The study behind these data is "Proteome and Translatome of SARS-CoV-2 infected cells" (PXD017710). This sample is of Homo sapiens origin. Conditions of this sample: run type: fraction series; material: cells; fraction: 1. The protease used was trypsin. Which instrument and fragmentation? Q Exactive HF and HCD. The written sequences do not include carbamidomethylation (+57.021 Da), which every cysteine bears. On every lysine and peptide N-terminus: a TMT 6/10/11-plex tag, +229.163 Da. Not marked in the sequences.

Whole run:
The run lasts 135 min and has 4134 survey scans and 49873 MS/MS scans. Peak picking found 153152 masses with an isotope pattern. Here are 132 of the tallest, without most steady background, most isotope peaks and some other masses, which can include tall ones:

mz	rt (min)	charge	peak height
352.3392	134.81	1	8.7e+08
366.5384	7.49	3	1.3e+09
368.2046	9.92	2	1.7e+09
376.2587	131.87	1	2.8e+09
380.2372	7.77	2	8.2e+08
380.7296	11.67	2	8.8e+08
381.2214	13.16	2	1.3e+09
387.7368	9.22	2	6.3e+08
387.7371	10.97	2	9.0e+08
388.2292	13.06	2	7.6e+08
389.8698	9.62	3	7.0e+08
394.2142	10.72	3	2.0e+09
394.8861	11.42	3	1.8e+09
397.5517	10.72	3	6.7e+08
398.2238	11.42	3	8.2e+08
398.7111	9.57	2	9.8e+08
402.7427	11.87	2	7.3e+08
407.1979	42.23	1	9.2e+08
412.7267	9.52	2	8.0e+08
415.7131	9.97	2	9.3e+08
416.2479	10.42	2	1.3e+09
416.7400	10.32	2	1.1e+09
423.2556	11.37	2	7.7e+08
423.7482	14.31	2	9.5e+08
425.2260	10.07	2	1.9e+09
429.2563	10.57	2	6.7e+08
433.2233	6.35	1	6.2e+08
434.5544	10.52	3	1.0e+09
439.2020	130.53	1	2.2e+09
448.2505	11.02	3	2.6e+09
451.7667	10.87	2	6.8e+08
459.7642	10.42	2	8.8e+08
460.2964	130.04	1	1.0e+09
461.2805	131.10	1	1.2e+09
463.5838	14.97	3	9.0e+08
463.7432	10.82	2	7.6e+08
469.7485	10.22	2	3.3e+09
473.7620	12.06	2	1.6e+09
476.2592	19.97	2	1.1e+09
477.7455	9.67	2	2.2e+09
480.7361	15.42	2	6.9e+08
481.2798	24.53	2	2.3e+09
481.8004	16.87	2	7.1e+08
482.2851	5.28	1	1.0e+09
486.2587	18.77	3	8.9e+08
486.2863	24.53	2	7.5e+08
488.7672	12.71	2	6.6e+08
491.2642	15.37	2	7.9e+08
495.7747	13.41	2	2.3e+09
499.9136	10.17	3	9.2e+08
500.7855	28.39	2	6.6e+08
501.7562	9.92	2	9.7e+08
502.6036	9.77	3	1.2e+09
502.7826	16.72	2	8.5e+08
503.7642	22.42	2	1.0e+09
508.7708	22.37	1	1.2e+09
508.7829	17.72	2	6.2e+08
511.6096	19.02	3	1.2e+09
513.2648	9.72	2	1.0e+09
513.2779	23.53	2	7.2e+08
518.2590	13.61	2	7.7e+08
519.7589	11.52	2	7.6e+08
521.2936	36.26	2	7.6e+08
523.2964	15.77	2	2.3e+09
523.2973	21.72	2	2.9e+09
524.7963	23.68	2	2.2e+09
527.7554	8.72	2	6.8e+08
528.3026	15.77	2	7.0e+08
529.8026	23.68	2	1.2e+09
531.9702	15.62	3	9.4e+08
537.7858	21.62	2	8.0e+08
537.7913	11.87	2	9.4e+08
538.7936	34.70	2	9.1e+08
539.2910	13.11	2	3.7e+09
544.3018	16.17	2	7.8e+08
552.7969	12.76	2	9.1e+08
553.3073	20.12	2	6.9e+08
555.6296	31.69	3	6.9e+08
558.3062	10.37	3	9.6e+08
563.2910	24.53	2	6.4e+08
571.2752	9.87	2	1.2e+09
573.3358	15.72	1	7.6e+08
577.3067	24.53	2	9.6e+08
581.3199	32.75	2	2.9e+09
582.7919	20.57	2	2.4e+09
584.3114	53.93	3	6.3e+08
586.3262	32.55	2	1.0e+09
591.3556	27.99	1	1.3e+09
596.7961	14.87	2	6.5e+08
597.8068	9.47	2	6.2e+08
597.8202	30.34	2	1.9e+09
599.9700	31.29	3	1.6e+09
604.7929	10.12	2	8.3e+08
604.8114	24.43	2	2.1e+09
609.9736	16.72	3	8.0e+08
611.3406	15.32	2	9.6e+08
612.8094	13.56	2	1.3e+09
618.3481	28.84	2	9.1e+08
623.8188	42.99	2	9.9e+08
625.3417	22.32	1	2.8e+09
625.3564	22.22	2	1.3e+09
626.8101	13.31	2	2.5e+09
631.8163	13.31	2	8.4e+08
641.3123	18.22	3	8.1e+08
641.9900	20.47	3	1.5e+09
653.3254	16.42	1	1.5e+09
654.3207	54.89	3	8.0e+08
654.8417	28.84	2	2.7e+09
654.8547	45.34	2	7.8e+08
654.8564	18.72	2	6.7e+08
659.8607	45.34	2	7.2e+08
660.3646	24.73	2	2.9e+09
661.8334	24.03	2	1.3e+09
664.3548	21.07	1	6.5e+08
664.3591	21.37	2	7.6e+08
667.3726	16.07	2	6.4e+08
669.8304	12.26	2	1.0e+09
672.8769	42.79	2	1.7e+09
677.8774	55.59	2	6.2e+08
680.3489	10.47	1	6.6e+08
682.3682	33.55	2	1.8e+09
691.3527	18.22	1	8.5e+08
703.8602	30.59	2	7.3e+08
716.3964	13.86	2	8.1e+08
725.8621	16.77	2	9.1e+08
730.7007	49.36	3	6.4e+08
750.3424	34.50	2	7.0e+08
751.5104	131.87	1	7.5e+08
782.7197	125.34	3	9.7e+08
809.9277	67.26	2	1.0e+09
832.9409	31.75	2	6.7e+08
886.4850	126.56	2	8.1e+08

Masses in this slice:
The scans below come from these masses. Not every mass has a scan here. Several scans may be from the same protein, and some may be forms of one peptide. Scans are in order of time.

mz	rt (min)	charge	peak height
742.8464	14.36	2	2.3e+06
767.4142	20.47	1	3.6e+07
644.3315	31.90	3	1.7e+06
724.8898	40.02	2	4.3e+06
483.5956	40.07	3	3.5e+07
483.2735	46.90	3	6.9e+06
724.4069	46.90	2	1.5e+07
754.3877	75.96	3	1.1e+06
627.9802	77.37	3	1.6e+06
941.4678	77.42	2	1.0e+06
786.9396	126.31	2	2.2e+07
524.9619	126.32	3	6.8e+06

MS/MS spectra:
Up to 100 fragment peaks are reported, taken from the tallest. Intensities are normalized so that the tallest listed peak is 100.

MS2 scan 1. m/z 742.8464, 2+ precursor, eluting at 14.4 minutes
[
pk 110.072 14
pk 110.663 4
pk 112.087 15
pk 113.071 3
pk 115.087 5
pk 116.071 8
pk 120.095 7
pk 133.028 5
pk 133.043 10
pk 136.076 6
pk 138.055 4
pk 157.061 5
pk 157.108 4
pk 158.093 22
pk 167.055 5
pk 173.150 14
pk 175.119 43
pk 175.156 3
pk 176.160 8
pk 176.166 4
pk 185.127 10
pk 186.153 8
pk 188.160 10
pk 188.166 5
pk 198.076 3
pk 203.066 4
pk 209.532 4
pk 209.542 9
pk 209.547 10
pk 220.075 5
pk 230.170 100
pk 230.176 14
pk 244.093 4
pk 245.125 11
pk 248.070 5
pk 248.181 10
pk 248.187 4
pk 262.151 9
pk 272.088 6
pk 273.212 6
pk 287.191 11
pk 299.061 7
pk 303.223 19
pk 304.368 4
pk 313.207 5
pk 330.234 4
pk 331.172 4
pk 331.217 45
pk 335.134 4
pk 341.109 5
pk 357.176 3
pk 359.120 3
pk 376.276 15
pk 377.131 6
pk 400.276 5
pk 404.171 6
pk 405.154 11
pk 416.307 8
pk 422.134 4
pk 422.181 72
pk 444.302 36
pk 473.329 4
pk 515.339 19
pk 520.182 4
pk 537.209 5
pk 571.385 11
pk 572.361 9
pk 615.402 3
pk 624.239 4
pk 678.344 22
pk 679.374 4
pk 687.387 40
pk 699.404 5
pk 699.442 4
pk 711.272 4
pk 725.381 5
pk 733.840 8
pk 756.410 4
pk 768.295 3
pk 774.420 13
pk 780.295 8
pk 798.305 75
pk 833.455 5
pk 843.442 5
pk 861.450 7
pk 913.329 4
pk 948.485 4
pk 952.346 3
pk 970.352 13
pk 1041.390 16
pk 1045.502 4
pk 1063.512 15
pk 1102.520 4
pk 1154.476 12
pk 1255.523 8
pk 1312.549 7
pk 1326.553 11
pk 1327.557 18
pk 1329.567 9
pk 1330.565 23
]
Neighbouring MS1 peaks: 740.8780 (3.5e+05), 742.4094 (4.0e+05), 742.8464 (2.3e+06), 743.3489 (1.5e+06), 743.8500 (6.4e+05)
Best candidate: TLAGDSSSDCSR - high
From: Lysine-specific demethylase 2A (KDM2A, Q9Y2K7)
Fragment annotation: 112.087 [immonium R-NH3], 133.043 [immonium C(cam)], 157.108 [y1-H2O], 158.093 [y1-NH3], 175.119 [y1], 185.127 [LA internal], 203.066 [DS internal], 220.075 [CS-CO internal], 230.170 [cleaved tag], 244.093 [AGD internal], 245.125 [y2-NH3], 248.070 [CS internal], 262.151 [y2], 303.223 [a1], 331.217 [b1], 357.176 [LAGD internal], 377.131 [DSSS internal], 404.171 [y3-H2O], 405.154 [y3-NH3], 416.307 [a2], 422.181 [y3], 444.302 [b2], 515.339 [b3], 520.182 [y4-NH3], 537.209 [y4], 572.361 [b4], 624.239 [y5], 687.387 [b5], 711.272 [y6], 733.840 [parent-H2O++], 756.410 [b6-H2O], 774.420 [b6], 780.295 [y7-H2O], 798.305 [y7], 833.455 [a7], 843.442 [b7-H2O], 861.450 [b7], 913.329 [y8], 948.485 [b8], 952.346 [y9-H2O], 970.352 [y9], 1041.390 [y10], 1045.502 [b9-H2O], 1063.512 [b9], 1154.476 [y11]

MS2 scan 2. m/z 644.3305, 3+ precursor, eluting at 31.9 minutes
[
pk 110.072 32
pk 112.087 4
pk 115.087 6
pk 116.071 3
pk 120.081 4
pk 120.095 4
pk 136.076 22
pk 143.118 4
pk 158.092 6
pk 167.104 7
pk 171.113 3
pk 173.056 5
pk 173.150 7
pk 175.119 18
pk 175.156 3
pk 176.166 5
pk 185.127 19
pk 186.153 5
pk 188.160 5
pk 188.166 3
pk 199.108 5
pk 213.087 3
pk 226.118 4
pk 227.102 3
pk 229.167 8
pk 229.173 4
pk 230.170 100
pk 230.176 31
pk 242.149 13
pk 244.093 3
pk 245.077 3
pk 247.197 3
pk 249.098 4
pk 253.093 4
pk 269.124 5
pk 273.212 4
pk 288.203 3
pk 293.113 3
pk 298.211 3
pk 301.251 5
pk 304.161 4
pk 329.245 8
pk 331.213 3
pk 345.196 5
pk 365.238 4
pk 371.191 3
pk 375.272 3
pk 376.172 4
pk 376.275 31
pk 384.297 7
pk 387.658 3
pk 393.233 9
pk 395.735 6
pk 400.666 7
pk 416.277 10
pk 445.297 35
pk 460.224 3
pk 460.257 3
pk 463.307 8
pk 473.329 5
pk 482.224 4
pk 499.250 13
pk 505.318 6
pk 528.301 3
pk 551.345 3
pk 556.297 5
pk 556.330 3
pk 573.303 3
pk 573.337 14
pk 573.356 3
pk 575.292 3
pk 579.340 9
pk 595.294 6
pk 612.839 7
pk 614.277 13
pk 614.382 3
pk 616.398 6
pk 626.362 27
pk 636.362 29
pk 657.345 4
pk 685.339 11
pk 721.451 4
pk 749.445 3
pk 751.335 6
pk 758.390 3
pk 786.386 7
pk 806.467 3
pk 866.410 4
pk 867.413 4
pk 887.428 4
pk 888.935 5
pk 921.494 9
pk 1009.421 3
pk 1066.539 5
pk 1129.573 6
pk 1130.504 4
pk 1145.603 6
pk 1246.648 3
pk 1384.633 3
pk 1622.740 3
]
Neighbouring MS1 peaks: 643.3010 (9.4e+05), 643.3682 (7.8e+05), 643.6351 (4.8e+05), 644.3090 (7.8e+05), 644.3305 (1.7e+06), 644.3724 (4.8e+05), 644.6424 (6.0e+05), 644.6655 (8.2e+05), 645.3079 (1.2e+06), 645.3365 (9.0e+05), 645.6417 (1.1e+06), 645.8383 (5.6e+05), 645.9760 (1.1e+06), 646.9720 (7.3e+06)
Best candidate: YYETPEEEREK - high
From: Lysine-specific demethylase 2A (KDM2A, Q9Y2K7)
Fragment annotation: 112.087 [immonium R-NH3], 136.076 [immonium Y], 230.170 [cleaved tag], 331.213 [y3++], 365.238 [a1], 376.275 [y1], 393.233 [b1], 395.735 [y4++], 460.257 [y5++], 505.318 [y2], 528.301 [a2], 556.297 [b2], 573.303 [y7++], 657.345 [a3], 685.339 [b3], 758.390 [a4], 786.386 [b4], 1145.603 [y7], 1246.648 [y8]

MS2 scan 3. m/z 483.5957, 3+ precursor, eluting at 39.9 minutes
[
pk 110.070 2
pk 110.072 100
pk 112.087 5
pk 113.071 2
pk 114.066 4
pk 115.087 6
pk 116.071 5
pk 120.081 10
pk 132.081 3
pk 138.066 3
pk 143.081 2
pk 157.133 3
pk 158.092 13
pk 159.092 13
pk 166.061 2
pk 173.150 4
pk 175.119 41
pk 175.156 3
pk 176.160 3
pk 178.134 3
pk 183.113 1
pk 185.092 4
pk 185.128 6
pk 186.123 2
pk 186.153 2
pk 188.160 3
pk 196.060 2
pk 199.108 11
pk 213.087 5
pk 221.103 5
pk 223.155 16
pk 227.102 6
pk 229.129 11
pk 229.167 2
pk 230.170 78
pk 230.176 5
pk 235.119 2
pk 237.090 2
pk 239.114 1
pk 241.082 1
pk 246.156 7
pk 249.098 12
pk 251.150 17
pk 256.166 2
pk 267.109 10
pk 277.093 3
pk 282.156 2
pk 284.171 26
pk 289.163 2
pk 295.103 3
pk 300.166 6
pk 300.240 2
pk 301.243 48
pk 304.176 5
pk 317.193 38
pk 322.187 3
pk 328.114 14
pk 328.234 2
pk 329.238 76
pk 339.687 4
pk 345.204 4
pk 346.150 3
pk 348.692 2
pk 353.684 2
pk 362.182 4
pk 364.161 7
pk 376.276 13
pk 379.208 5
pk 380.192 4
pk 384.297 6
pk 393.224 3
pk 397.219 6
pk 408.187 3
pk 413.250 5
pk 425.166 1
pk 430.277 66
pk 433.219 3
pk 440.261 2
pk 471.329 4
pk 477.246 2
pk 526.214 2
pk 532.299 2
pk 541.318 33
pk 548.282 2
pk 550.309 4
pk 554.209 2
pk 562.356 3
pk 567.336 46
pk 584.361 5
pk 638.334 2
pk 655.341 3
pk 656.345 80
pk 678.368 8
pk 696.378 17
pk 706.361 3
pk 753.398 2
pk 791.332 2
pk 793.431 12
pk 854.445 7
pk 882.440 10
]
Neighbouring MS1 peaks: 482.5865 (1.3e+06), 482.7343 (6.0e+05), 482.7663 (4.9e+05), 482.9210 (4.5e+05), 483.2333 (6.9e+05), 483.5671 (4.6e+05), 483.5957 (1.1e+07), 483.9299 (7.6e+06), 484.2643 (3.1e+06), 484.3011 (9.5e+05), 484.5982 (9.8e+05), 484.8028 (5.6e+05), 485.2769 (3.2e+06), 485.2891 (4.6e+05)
Best candidate: VPDDPEHLAAR - high
From: Lambda-crystallin homolog (CRYL1, Q9Y2S2)
Fragment annotation: 110.072 [immonium H], 112.087 [immonium R-NH3], 115.087 [AA-CO internal], 143.081 [AA internal], 157.133 [LA-CO internal], 158.092 [y1-NH3], 175.119 [y1], 185.092 [PD-CO internal], 185.128 [LA internal], 199.108 [PE-CO internal], 213.087 [PD internal], 223.155 [HL-CO internal], 227.102 [PE internal], 229.129 [y2-NH3], 230.170 [cleaved tag], 239.114 [EH-CO internal], 246.156 [y2], 249.098 [EH-H2O internal], 251.150 [HL internal], 256.166 [LAA internal], 267.109 [EH internal], 284.171 [y5++], 300.166 [y3-NH3], 301.243 [a1], 317.193 [y3], 322.187 [HLA internal], 328.114 [PDD internal], 329.238 [b1], 339.687 [y6-H2O++], 346.150 [PEH-H2O internal], 348.692 [y6++], 362.182 [EHL-H2O internal], 364.161 [PEH internal], 380.192 [EHL internal], 393.224 [HLAA internal], 397.219 [y7++], 413.250 [y4-NH3], 425.166 [PDDP internal], 430.277 [y4], 477.246 [PEHL internal], 541.318 [b3], 548.282 [PEHLA internal], 550.309 [y5-NH3], 554.209 [PDDPE internal], 567.336 [y5], 638.334 [b4-H2O], 656.345 [b4], 678.368 [y6-H2O], 696.378 [y6], 753.398 [b5], 793.431 [y7], 854.445 [a6], 882.440 [b6]

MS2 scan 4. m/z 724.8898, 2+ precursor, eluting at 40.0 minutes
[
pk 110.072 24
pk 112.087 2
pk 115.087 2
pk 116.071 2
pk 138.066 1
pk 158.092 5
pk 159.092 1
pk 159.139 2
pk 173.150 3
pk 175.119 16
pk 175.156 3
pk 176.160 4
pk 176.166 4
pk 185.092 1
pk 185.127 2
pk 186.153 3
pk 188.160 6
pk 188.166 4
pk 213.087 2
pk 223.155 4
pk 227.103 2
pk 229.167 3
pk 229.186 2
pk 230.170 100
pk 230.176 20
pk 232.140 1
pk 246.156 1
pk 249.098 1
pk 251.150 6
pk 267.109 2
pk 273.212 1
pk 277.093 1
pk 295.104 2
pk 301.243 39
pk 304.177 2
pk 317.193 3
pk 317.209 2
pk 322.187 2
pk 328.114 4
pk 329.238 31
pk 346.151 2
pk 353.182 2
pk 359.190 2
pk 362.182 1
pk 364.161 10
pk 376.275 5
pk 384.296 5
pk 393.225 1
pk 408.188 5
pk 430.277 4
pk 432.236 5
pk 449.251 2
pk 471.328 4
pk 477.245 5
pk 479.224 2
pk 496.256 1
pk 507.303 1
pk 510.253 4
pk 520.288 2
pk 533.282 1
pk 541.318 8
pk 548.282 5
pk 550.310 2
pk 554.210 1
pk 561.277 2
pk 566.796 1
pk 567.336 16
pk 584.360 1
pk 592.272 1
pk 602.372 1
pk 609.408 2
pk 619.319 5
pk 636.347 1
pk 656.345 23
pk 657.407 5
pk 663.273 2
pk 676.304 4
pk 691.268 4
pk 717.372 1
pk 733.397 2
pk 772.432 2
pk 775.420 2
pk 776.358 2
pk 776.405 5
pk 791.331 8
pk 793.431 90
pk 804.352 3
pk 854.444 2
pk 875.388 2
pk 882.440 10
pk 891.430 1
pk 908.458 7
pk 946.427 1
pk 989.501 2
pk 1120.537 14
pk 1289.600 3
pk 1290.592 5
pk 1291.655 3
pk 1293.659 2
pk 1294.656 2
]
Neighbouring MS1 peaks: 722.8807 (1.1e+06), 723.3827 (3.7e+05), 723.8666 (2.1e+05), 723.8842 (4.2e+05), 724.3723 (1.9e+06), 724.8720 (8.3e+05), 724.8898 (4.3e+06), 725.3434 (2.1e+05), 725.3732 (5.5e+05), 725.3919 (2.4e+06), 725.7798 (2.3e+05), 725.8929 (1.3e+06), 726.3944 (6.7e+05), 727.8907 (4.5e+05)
The same neutral mass as scan 3, at another charge and at about the same time. Recurring here: that scan's b4, b6, y1, y2, y3, y4, y5 and y7.
Best candidate: VPDDPEHLAAR - high
From: Lambda-crystallin homolog (CRYL1, Q9Y2S2)
Fragment annotation: 110.072 [immonium H], 112.087 [immonium R-NH3], 158.092 [y1-NH3], 175.119 [y1], 185.092 [PD-CO internal], 185.127 [LA internal], 213.087 [PD internal], 223.155 [HL-CO internal], 227.103 [PE internal], 230.170 [cleaved tag], 246.156 [y2], 249.098 [EH-H2O internal], 251.150 [HL internal], 267.109 [EH internal], 301.243 [a1], 317.193 [y3], 322.187 [HLA internal], 328.114 [PDD internal], 329.238 [b1], 346.151 [PEH-H2O internal], 364.161 [PEH internal], 393.225 [HLAA internal], 430.277 [y4], 477.245 [PEHL internal], 510.253 [b7++], 541.318 [b3], 548.282 [PEHLA internal], 550.310 [y5-NH3], 554.210 [PDDPE internal], 566.796 [b8++], 567.336 [y5], 619.319 [PEHLAA internal], 656.345 [b4], 691.268 [PDDPEH internal], 775.420 [y7-H2O], 776.405 [y7-NH3], 793.431 [y7], 854.444 [a6], 882.440 [b6], 891.430 [y8-NH3], 908.458 [y8], 1120.537 [y10]

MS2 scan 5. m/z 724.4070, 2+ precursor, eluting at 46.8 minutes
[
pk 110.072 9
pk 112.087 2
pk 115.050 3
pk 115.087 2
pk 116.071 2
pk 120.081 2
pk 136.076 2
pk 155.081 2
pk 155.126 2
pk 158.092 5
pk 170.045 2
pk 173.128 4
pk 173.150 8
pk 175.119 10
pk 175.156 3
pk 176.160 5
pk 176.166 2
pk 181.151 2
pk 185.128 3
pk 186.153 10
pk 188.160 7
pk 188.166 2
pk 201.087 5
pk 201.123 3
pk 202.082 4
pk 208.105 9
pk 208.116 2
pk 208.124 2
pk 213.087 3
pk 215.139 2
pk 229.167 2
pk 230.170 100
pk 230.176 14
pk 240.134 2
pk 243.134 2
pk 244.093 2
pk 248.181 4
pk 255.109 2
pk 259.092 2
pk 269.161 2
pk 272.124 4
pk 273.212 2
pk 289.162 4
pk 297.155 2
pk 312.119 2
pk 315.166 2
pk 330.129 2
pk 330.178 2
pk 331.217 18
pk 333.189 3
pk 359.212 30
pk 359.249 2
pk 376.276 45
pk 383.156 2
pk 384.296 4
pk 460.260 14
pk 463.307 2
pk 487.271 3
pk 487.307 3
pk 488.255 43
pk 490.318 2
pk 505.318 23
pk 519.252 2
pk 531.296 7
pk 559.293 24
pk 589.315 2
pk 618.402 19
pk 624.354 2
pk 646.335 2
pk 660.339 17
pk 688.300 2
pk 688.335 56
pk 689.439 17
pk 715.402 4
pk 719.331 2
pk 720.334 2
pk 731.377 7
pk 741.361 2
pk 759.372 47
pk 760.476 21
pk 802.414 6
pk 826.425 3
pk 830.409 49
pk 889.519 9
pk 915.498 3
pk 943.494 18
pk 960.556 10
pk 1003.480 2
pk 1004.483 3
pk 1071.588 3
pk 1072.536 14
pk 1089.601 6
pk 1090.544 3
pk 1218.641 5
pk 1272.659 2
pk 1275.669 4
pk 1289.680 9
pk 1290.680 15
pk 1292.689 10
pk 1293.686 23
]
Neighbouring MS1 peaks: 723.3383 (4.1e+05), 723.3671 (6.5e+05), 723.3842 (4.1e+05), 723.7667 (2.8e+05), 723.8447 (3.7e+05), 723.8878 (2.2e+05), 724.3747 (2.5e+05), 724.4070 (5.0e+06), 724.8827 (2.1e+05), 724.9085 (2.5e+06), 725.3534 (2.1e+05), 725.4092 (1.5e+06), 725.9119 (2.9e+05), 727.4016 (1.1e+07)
Best candidate: EEAEAALEK - high
From: Regulator of microtubule dynamics protein 3 (RMDN3, Q96TC7)
Fragment annotation: 185.128 [AL internal], 201.087 [EA internal], 215.139 [LE-CO internal], 230.170 [cleaved tag], 243.134 [LE internal], 272.124 [AEA internal], 312.119 [EAE-H2O internal], 330.129 [EAE internal], 331.217 [a1], 359.212 [b1], 359.249 [y1-NH3], 376.276 [y1], 460.260 [a2], 487.307 [y2-H2O], 488.255 [b2], 505.318 [y2], 531.296 [a3], 559.293 [b3], 618.402 [y3], 660.339 [a4], 688.335 [b4], 689.439 [y4], 715.402 [parent-H2O++], 731.377 [a5], 741.361 [b5-H2O], 759.372 [b5], 760.476 [y5], 802.414 [a6], 830.409 [b6], 889.519 [y6], 915.498 [a7], 943.494 [b7], 960.556 [y7], 1071.588 [y8-H2O], 1072.536 [b8], 1089.601 [y8]

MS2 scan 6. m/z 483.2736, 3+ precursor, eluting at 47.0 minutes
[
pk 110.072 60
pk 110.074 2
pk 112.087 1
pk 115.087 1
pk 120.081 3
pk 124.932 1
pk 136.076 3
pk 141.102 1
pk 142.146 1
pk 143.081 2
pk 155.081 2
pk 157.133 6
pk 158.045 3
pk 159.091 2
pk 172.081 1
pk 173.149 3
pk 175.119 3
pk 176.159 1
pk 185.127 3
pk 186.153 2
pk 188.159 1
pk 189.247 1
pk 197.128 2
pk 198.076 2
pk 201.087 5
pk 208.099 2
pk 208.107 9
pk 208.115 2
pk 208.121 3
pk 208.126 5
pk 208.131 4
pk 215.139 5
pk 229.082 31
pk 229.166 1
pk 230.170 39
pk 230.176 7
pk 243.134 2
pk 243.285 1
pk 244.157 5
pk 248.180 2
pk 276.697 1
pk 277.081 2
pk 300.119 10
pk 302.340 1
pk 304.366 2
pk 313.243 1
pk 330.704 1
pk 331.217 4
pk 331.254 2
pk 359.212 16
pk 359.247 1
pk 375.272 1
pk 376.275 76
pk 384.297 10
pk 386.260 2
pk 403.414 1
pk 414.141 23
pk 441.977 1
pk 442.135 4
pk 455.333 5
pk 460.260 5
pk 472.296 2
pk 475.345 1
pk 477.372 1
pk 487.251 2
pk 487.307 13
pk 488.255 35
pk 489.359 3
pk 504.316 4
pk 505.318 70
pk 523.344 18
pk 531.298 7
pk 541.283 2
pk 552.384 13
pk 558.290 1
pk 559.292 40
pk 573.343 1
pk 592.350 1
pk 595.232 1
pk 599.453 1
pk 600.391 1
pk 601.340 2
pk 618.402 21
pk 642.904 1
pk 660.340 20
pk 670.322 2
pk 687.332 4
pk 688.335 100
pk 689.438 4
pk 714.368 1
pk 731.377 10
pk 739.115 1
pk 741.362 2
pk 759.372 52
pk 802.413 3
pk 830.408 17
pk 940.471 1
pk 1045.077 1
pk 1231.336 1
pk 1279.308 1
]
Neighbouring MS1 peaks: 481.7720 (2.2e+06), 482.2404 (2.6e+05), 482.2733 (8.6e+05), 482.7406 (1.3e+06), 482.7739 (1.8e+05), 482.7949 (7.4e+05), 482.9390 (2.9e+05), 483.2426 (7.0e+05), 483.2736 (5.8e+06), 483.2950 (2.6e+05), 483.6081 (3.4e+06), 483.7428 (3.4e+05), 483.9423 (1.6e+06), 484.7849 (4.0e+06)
Same neutral mass as scan 5, in a different charge state and at about the same time. Recurring here: that scan's b3, b4, b5, b6, y1, y2, y3 and y4.
Best candidate: EEAEAALEK - high
From: Regulator of microtubule dynamics protein 3 (RMDN3, Q96TC7)
Fragment annotation: 115.087 [AA-CO internal], 143.081 [AA internal], 157.133 [AL-CO internal], 185.127 [AL internal], 201.087 [EA internal], 215.139 [LE-CO internal], 230.170 [cleaved tag], 243.134 [LE internal], 244.157 [y2-H2O++], 331.217 [a1], 359.212 [b1], 359.247 [y1-NH3], 376.275 [y1], 460.260 [a2], 487.307 [y2-H2O], 488.255 [b2], 505.318 [y2], 531.298 [a3], 541.283 [b3-H2O], 559.292 [b3], 600.391 [y3-H2O], 618.402 [y3], 660.340 [a4], 670.322 [b4-H2O], 688.335 [b4], 689.438 [y4], 731.377 [a5], 741.362 [b5-H2O], 759.372 [b5], 802.413 [a6], 830.408 [b6]

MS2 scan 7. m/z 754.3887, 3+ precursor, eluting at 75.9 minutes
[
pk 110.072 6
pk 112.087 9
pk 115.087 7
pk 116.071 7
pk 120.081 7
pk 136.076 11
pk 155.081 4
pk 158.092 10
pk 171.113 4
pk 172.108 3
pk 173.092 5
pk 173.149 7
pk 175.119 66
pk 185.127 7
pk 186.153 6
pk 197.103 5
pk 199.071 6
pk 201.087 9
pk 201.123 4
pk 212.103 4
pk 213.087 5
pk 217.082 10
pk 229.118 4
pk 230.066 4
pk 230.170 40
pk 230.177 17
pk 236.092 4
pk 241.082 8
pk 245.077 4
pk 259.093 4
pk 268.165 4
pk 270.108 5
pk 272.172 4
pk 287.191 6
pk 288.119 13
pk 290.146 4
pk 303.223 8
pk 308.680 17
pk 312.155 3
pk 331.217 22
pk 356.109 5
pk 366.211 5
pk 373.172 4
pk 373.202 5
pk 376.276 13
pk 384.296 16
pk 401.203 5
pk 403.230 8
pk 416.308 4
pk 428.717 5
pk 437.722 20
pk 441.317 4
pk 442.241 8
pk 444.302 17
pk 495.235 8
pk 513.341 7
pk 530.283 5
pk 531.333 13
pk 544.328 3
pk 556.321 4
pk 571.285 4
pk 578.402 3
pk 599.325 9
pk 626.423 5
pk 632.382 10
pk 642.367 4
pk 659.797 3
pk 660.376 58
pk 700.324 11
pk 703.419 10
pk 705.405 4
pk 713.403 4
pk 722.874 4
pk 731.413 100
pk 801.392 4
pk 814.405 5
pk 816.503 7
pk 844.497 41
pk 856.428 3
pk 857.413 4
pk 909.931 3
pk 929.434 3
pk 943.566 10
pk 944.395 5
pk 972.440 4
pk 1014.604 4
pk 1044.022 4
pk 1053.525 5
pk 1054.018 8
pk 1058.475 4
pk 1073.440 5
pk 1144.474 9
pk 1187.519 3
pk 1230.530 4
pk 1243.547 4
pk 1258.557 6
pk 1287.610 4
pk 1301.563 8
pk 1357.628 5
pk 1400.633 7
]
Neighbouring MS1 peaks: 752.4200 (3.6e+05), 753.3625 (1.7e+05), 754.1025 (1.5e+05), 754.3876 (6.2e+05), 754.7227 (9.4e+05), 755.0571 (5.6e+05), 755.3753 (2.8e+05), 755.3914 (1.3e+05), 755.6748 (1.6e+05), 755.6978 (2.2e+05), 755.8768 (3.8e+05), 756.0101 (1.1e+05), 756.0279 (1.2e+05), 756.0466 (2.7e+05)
Best candidate: TISEAIVAEEDEEGRLDR - high
From: Zinc finger protein 830 (ZNF830, Q96NB3)
Fragment annotation: 112.087 [immonium R-NH3], 158.092 [y1-NH3], 171.113 [VA internal], 173.092 [EA-CO internal], 175.119 [y1], 185.127 [AI internal], 199.071 [SE-H2O internal], 201.087 [EA internal], 201.123 [IS internal], 217.082 [SE internal], 229.118 [LD internal], 230.170 [cleaved tag], 241.082 [EE-H2O internal], 245.077 [ED internal], 259.093 [EE internal], 270.108 [SEA-H2O internal], 288.119 [SEA internal], 290.146 [y2], 303.223 [a1], 308.680 [y5++], 331.217 [b1], 373.202 [y6++], 401.203 [ISEA internal], 403.230 [y3], 416.308 [a2], 428.717 [y7-H2O++], 437.722 [y7++], 442.241 [GRLD internal], 444.302 [b2], 495.235 [y8++], 531.333 [b3], 599.325 [y5-NH3], 632.382 [a4], 642.367 [b4-H2O], 659.797 [y11++], 660.376 [b4], 700.324 [y12-H2O++], 703.419 [a5], 713.403 [b5-H2O], 731.413 [b5], 801.392 [y14++], 816.503 [a6], 844.497 [b6], 856.428 [y7-H2O], 857.413 [y7-NH3], 943.566 [b7], 972.440 [y8-NH3], 1014.604 [b8], 1044.022 [b17++], 1230.530 [y10-NH3], 1301.563 [y11-NH3], 1400.633 [y12-NH3]

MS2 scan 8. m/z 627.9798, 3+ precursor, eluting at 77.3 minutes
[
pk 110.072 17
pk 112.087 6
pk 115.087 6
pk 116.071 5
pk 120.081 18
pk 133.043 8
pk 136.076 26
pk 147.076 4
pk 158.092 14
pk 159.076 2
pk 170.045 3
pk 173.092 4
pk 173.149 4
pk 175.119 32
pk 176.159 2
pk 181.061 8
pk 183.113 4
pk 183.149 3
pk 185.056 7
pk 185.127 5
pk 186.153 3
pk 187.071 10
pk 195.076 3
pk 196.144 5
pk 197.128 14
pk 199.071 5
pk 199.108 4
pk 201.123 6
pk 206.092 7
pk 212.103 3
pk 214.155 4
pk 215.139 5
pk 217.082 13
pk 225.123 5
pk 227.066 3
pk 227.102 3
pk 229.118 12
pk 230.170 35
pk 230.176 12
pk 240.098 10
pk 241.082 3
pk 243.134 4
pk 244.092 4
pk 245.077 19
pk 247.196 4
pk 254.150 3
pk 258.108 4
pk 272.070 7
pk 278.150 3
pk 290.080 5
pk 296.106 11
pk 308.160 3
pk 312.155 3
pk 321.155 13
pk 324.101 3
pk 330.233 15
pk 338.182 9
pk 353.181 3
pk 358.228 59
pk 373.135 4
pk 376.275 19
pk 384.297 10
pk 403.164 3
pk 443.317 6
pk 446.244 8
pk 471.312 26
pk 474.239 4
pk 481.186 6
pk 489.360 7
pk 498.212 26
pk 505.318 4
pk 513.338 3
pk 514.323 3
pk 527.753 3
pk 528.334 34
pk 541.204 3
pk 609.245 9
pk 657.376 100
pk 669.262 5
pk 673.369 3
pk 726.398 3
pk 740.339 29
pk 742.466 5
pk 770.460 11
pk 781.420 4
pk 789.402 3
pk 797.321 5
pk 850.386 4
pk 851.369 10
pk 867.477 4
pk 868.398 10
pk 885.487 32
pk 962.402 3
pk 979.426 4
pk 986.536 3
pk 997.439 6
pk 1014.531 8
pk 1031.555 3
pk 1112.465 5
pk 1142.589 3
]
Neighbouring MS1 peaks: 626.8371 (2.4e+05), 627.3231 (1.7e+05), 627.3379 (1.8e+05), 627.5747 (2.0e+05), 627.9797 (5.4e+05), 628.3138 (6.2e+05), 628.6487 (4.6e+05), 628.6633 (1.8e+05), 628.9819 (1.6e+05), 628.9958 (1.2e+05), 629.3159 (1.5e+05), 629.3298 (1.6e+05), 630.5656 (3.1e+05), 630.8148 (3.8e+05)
Best candidate: QIGEIDEQIECYR - high
From: Zinc finger protein 830 (ZNF830, Q96NB3)
Fragment annotation: 112.087 [immonium R-NH3], 133.043 [immonium C(cam)], 136.076 [immonium Y], 158.092 [y1-NH3], 159.076 [GE-CO internal], 175.119 [y1], 187.071 [GE internal], 201.123 [ID-CO internal], 215.139 [EI-CO internal], 217.082 [DE-CO internal], 225.123 [EI-H2O internal], 227.066 [DE-H2O internal], 229.118 [ID internal], 230.170 [cleaved tag], 240.098 [EQ-H2O internal], 243.134 [EI internal], 245.077 [DE internal], 258.108 [EQ internal], 272.070 [EC-H2O internal], 290.080 [EC internal], 296.106 [CY-CO internal], 321.155 [y2-NH3], 324.101 [CY internal], 330.233 [a1], 338.182 [y2], 358.228 [b1], 373.135 [DEQ internal], 403.164 [IEC internal], 443.317 [a2], 471.312 [b2], 481.186 [y3-NH3], 498.212 [y3], 528.334 [b3], 609.245 [y4-H2O], 657.376 [b4], 740.339 [y5], 742.466 [a5], 770.460 [b5], 850.386 [y6-H2O], 851.369 [y6-NH3], 867.477 [b6-H2O], 868.398 [y6], 885.487 [b6], 979.426 [y7-H2O], 986.536 [a7], 997.439 [y7], 1014.531 [b7], 1112.465 [y8], 1142.589 [b8]

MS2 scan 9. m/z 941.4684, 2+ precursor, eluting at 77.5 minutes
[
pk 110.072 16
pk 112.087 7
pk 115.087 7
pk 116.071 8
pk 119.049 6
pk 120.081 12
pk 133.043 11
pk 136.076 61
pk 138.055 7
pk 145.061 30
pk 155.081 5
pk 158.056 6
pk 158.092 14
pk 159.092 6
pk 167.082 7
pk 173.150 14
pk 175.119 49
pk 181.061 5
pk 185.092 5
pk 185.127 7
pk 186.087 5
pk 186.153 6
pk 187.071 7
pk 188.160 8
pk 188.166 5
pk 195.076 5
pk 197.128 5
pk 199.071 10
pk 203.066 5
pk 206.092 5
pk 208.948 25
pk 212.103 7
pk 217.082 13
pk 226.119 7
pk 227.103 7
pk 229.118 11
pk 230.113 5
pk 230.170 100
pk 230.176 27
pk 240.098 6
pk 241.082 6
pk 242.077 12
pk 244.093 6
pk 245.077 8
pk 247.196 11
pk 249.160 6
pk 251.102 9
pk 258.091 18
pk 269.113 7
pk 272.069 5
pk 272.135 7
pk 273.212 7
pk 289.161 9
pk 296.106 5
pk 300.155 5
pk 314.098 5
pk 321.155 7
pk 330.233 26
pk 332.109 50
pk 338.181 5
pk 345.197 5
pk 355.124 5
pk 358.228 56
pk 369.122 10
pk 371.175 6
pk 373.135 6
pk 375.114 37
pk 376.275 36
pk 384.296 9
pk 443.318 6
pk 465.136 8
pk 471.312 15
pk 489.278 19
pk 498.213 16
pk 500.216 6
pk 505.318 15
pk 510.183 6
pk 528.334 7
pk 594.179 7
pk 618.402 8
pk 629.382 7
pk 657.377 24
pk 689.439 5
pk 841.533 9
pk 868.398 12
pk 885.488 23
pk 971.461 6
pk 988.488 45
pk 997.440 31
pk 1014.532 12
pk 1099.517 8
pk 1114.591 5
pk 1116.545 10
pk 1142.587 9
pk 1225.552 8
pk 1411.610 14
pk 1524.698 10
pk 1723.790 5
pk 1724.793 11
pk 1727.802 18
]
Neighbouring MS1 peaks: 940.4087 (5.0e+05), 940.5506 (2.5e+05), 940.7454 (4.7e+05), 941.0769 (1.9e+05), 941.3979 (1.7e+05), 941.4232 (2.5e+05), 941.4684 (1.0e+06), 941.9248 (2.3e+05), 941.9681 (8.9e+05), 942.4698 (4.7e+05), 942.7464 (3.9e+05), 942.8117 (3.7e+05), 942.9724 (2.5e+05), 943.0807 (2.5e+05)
Same neutral mass as scan 8, at another charge and at about the same time. Recurring here: scan 8's b6, b7, b8, y1, y2, y3, y6 and y7.
Best candidate: QIGEIDEQIECYR - high
From: Zinc finger protein 830 (ZNF830, Q96NB3)
Fragment annotation: 112.087 [immonium R-NH3], 133.043 [immonium C(cam)], 136.076 [immonium Y], 158.092 [y1-NH3], 175.119 [y1], 230.170 [cleaved tag], 300.155 [IGE internal], 321.155 [y2-NH3], 330.233 [a1], 338.181 [y2], 355.124 [DEQ-H2O internal], 358.228 [b1], 373.135 [DEQ internal], 443.318 [a2], 471.312 [b2], 498.213 [y3], 528.334 [b3], 629.382 [a4], 657.377 [b4], 868.398 [y6], 885.488 [b6], 997.440 [y7], 1014.532 [b7], 1114.591 [a8], 1142.587 [b8], 1225.552 [y9], 1411.610 [y11], 1524.698 [y12]

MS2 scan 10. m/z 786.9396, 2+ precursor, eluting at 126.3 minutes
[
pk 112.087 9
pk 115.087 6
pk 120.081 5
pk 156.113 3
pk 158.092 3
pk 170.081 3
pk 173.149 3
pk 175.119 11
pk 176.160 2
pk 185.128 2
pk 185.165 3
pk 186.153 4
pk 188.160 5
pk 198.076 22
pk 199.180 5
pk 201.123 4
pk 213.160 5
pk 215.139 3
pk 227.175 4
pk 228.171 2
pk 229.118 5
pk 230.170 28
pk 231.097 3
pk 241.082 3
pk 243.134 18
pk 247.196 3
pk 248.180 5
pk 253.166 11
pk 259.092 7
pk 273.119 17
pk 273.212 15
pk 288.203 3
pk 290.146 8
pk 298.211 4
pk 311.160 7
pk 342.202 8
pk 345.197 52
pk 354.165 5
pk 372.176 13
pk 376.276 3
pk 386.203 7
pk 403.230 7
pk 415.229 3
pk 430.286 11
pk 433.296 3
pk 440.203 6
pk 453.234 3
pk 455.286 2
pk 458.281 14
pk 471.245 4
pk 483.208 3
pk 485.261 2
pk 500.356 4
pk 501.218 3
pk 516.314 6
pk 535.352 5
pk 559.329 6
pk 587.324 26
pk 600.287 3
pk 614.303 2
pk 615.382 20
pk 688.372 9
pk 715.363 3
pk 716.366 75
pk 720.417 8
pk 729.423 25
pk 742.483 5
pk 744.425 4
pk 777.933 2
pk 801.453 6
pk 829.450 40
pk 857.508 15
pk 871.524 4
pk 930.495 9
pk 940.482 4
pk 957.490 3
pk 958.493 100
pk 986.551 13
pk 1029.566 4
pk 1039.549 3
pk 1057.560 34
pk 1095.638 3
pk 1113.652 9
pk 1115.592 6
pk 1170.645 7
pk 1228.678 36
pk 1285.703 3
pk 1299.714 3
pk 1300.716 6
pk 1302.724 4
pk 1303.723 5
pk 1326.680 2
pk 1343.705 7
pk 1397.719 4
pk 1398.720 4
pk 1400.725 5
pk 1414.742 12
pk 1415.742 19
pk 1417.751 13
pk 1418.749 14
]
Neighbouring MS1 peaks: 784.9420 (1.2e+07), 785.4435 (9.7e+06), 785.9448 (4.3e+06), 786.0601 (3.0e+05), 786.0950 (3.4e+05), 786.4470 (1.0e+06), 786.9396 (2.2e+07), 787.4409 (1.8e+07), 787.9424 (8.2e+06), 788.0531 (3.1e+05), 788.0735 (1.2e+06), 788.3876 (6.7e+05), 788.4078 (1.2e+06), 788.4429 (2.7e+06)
Best candidate: DLEELEVILRD - high
From: Regulator of microtubule dynamics protein 3 (RMDN3, Q96TC7)
Fragment annotation: 112.087 [immonium R-NH3], 185.165 [VI-CO internal], 199.180 [IL-CO internal], 201.123 [EV-CO internal], 213.160 [VI internal], 215.139 [LE-CO internal], 227.175 [IL internal], 229.118 [EV internal], 230.170 [cleaved tag], 231.097 [EE-CO internal], 241.082 [EE-H2O internal], 243.134 [LE internal], 259.092 [EE internal], 273.119 [y2-NH3], 290.146 [y2], 342.202 [LEV internal], 345.197 [b1], 354.165 [LEE-H2O internal], 372.176 [LEE internal], 386.203 [y3-NH3], 403.230 [y3], 430.286 [a2], 455.286 [LEVI internal], 458.281 [b2], 471.245 [ELEV internal], 485.261 [y8-NH3++], 501.218 [EELE internal], 516.314 [y4], 559.329 [a3], 587.324 [b3], 615.382 [y5], 688.372 [a4], 716.366 [b4], 720.417 [b10++], 744.425 [y6], 777.933 [parent-H2O++], 801.453 [a5], 829.450 [b5], 857.508 [y7], 930.495 [a6], 940.482 [b6-H2O], 958.493 [b6], 986.551 [y8], 1029.566 [a7], 1039.549 [b7-H2O], 1057.560 [b7], 1115.592 [y9], 1170.645 [b8], 1228.678 [y10]

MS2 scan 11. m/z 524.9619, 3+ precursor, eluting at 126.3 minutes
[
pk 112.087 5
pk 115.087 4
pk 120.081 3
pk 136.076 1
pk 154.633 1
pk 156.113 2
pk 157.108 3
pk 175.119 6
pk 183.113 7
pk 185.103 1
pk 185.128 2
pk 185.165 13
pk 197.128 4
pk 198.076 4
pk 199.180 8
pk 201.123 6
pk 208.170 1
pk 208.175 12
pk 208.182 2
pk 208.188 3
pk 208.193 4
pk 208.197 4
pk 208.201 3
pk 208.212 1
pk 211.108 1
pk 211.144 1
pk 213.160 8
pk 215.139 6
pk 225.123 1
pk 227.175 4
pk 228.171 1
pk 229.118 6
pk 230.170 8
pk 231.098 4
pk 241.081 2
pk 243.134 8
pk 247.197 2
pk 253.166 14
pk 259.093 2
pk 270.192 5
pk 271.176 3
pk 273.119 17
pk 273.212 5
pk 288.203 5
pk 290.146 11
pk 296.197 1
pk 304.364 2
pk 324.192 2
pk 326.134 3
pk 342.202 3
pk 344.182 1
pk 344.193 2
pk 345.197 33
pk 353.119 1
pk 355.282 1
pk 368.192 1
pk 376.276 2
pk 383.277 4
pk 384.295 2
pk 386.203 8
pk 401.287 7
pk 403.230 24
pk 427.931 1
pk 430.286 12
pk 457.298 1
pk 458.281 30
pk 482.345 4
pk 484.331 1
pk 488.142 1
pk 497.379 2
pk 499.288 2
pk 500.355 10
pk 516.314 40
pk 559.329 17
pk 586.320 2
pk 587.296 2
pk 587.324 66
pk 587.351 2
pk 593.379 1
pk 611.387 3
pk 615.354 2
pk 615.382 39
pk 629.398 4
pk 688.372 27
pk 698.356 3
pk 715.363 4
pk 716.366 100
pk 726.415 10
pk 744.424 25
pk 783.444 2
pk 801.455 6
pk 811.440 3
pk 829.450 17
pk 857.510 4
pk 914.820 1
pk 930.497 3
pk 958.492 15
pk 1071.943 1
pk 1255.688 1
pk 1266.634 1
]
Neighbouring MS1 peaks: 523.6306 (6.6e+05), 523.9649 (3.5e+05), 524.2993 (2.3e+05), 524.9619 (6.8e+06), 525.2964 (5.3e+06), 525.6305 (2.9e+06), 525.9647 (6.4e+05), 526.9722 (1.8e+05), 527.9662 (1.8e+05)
The same neutral mass as scan 10, at another charge and at about the same time. The peaks in common include scan 10's b5, b6, y2, y3, y4, y5, y6 and y7.
Best candidate: DLEELEVILRD - high
From: Regulator of microtubule dynamics protein 3 (RMDN3, Q96TC7)
Fragment annotation: 112.087 [immonium R-NH3], 185.165 [VI-CO internal], 199.180 [IL-CO internal], 201.123 [EV-CO internal], 211.108 [EV-H2O internal], 213.160 [VI internal], 215.139 [LE-CO internal], 225.123 [LE-H2O internal], 227.175 [IL internal], 229.118 [EV internal], 230.170 [cleaved tag], 231.098 [EE-CO internal], 241.081 [EE-H2O internal], 243.134 [LE internal], 259.093 [EE internal], 270.192 [LR internal], 273.119 [y2-NH3], 290.146 [y2], 324.192 [LEV-H2O internal], 342.202 [LEV internal], 345.197 [b1], 383.277 [ILR internal], 386.203 [y3-NH3], 403.230 [y3], 430.286 [a2], 458.281 [b2], 482.345 [VILR internal], 499.288 [y4-NH3], 516.314 [y4], 559.329 [a3], 587.324 [b3], 615.382 [y5], 688.372 [a4], 698.356 [b4-H2O], 716.366 [b4], 726.415 [y6-H2O], 744.424 [y6], 801.455 [a5], 811.440 [b5-H2O], 829.450 [b5], 857.510 [y7], 930.497 [a6], 958.492 [b6]

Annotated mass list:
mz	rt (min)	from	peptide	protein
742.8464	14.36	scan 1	TLAGDSSSDCSR	KDM2A
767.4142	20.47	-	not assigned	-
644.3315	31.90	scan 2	YYETPEEEREK	KDM2A
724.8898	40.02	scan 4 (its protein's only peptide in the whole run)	VPDDPEHLAAR	CRYL1 (rests on one peptide)
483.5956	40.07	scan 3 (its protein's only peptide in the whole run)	VPDDPEHLAAR	CRYL1 (rests on one peptide)
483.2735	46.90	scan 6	EEAEAALEK	RMDN3
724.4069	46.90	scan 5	EEAEAALEK	RMDN3
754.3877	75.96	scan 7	TISEAIVAEEDEEGRLDR	ZNF830
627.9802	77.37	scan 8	QIGEIDEQIECYR	ZNF830
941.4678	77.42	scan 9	QIGEIDEQIECYR	ZNF830
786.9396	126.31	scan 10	DLEELEVILRD	RMDN3
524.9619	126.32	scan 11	DLEELEVILRD	RMDN3

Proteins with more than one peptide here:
- Scans 1 and 2: 2 peptides of Lysine-specific demethylase 2A (KDM2A, Q9Y2K7). These scans cover residues 129-139 and 420-431 of its 1162 residues.
- Scans 5, 6, 10 and 11: 2 peptides of Regulator of microtubule dynamics protein 3 (RMDN3, Q96TC7). These scans cover residues 306-314 and 460-470 of its 470 residues.
- Scans 7, 8 and 9: 2 peptides of Zinc finger protein 830 (ZNF830, Q96NB3). These scans cover residues 286-316 of its 372 residues.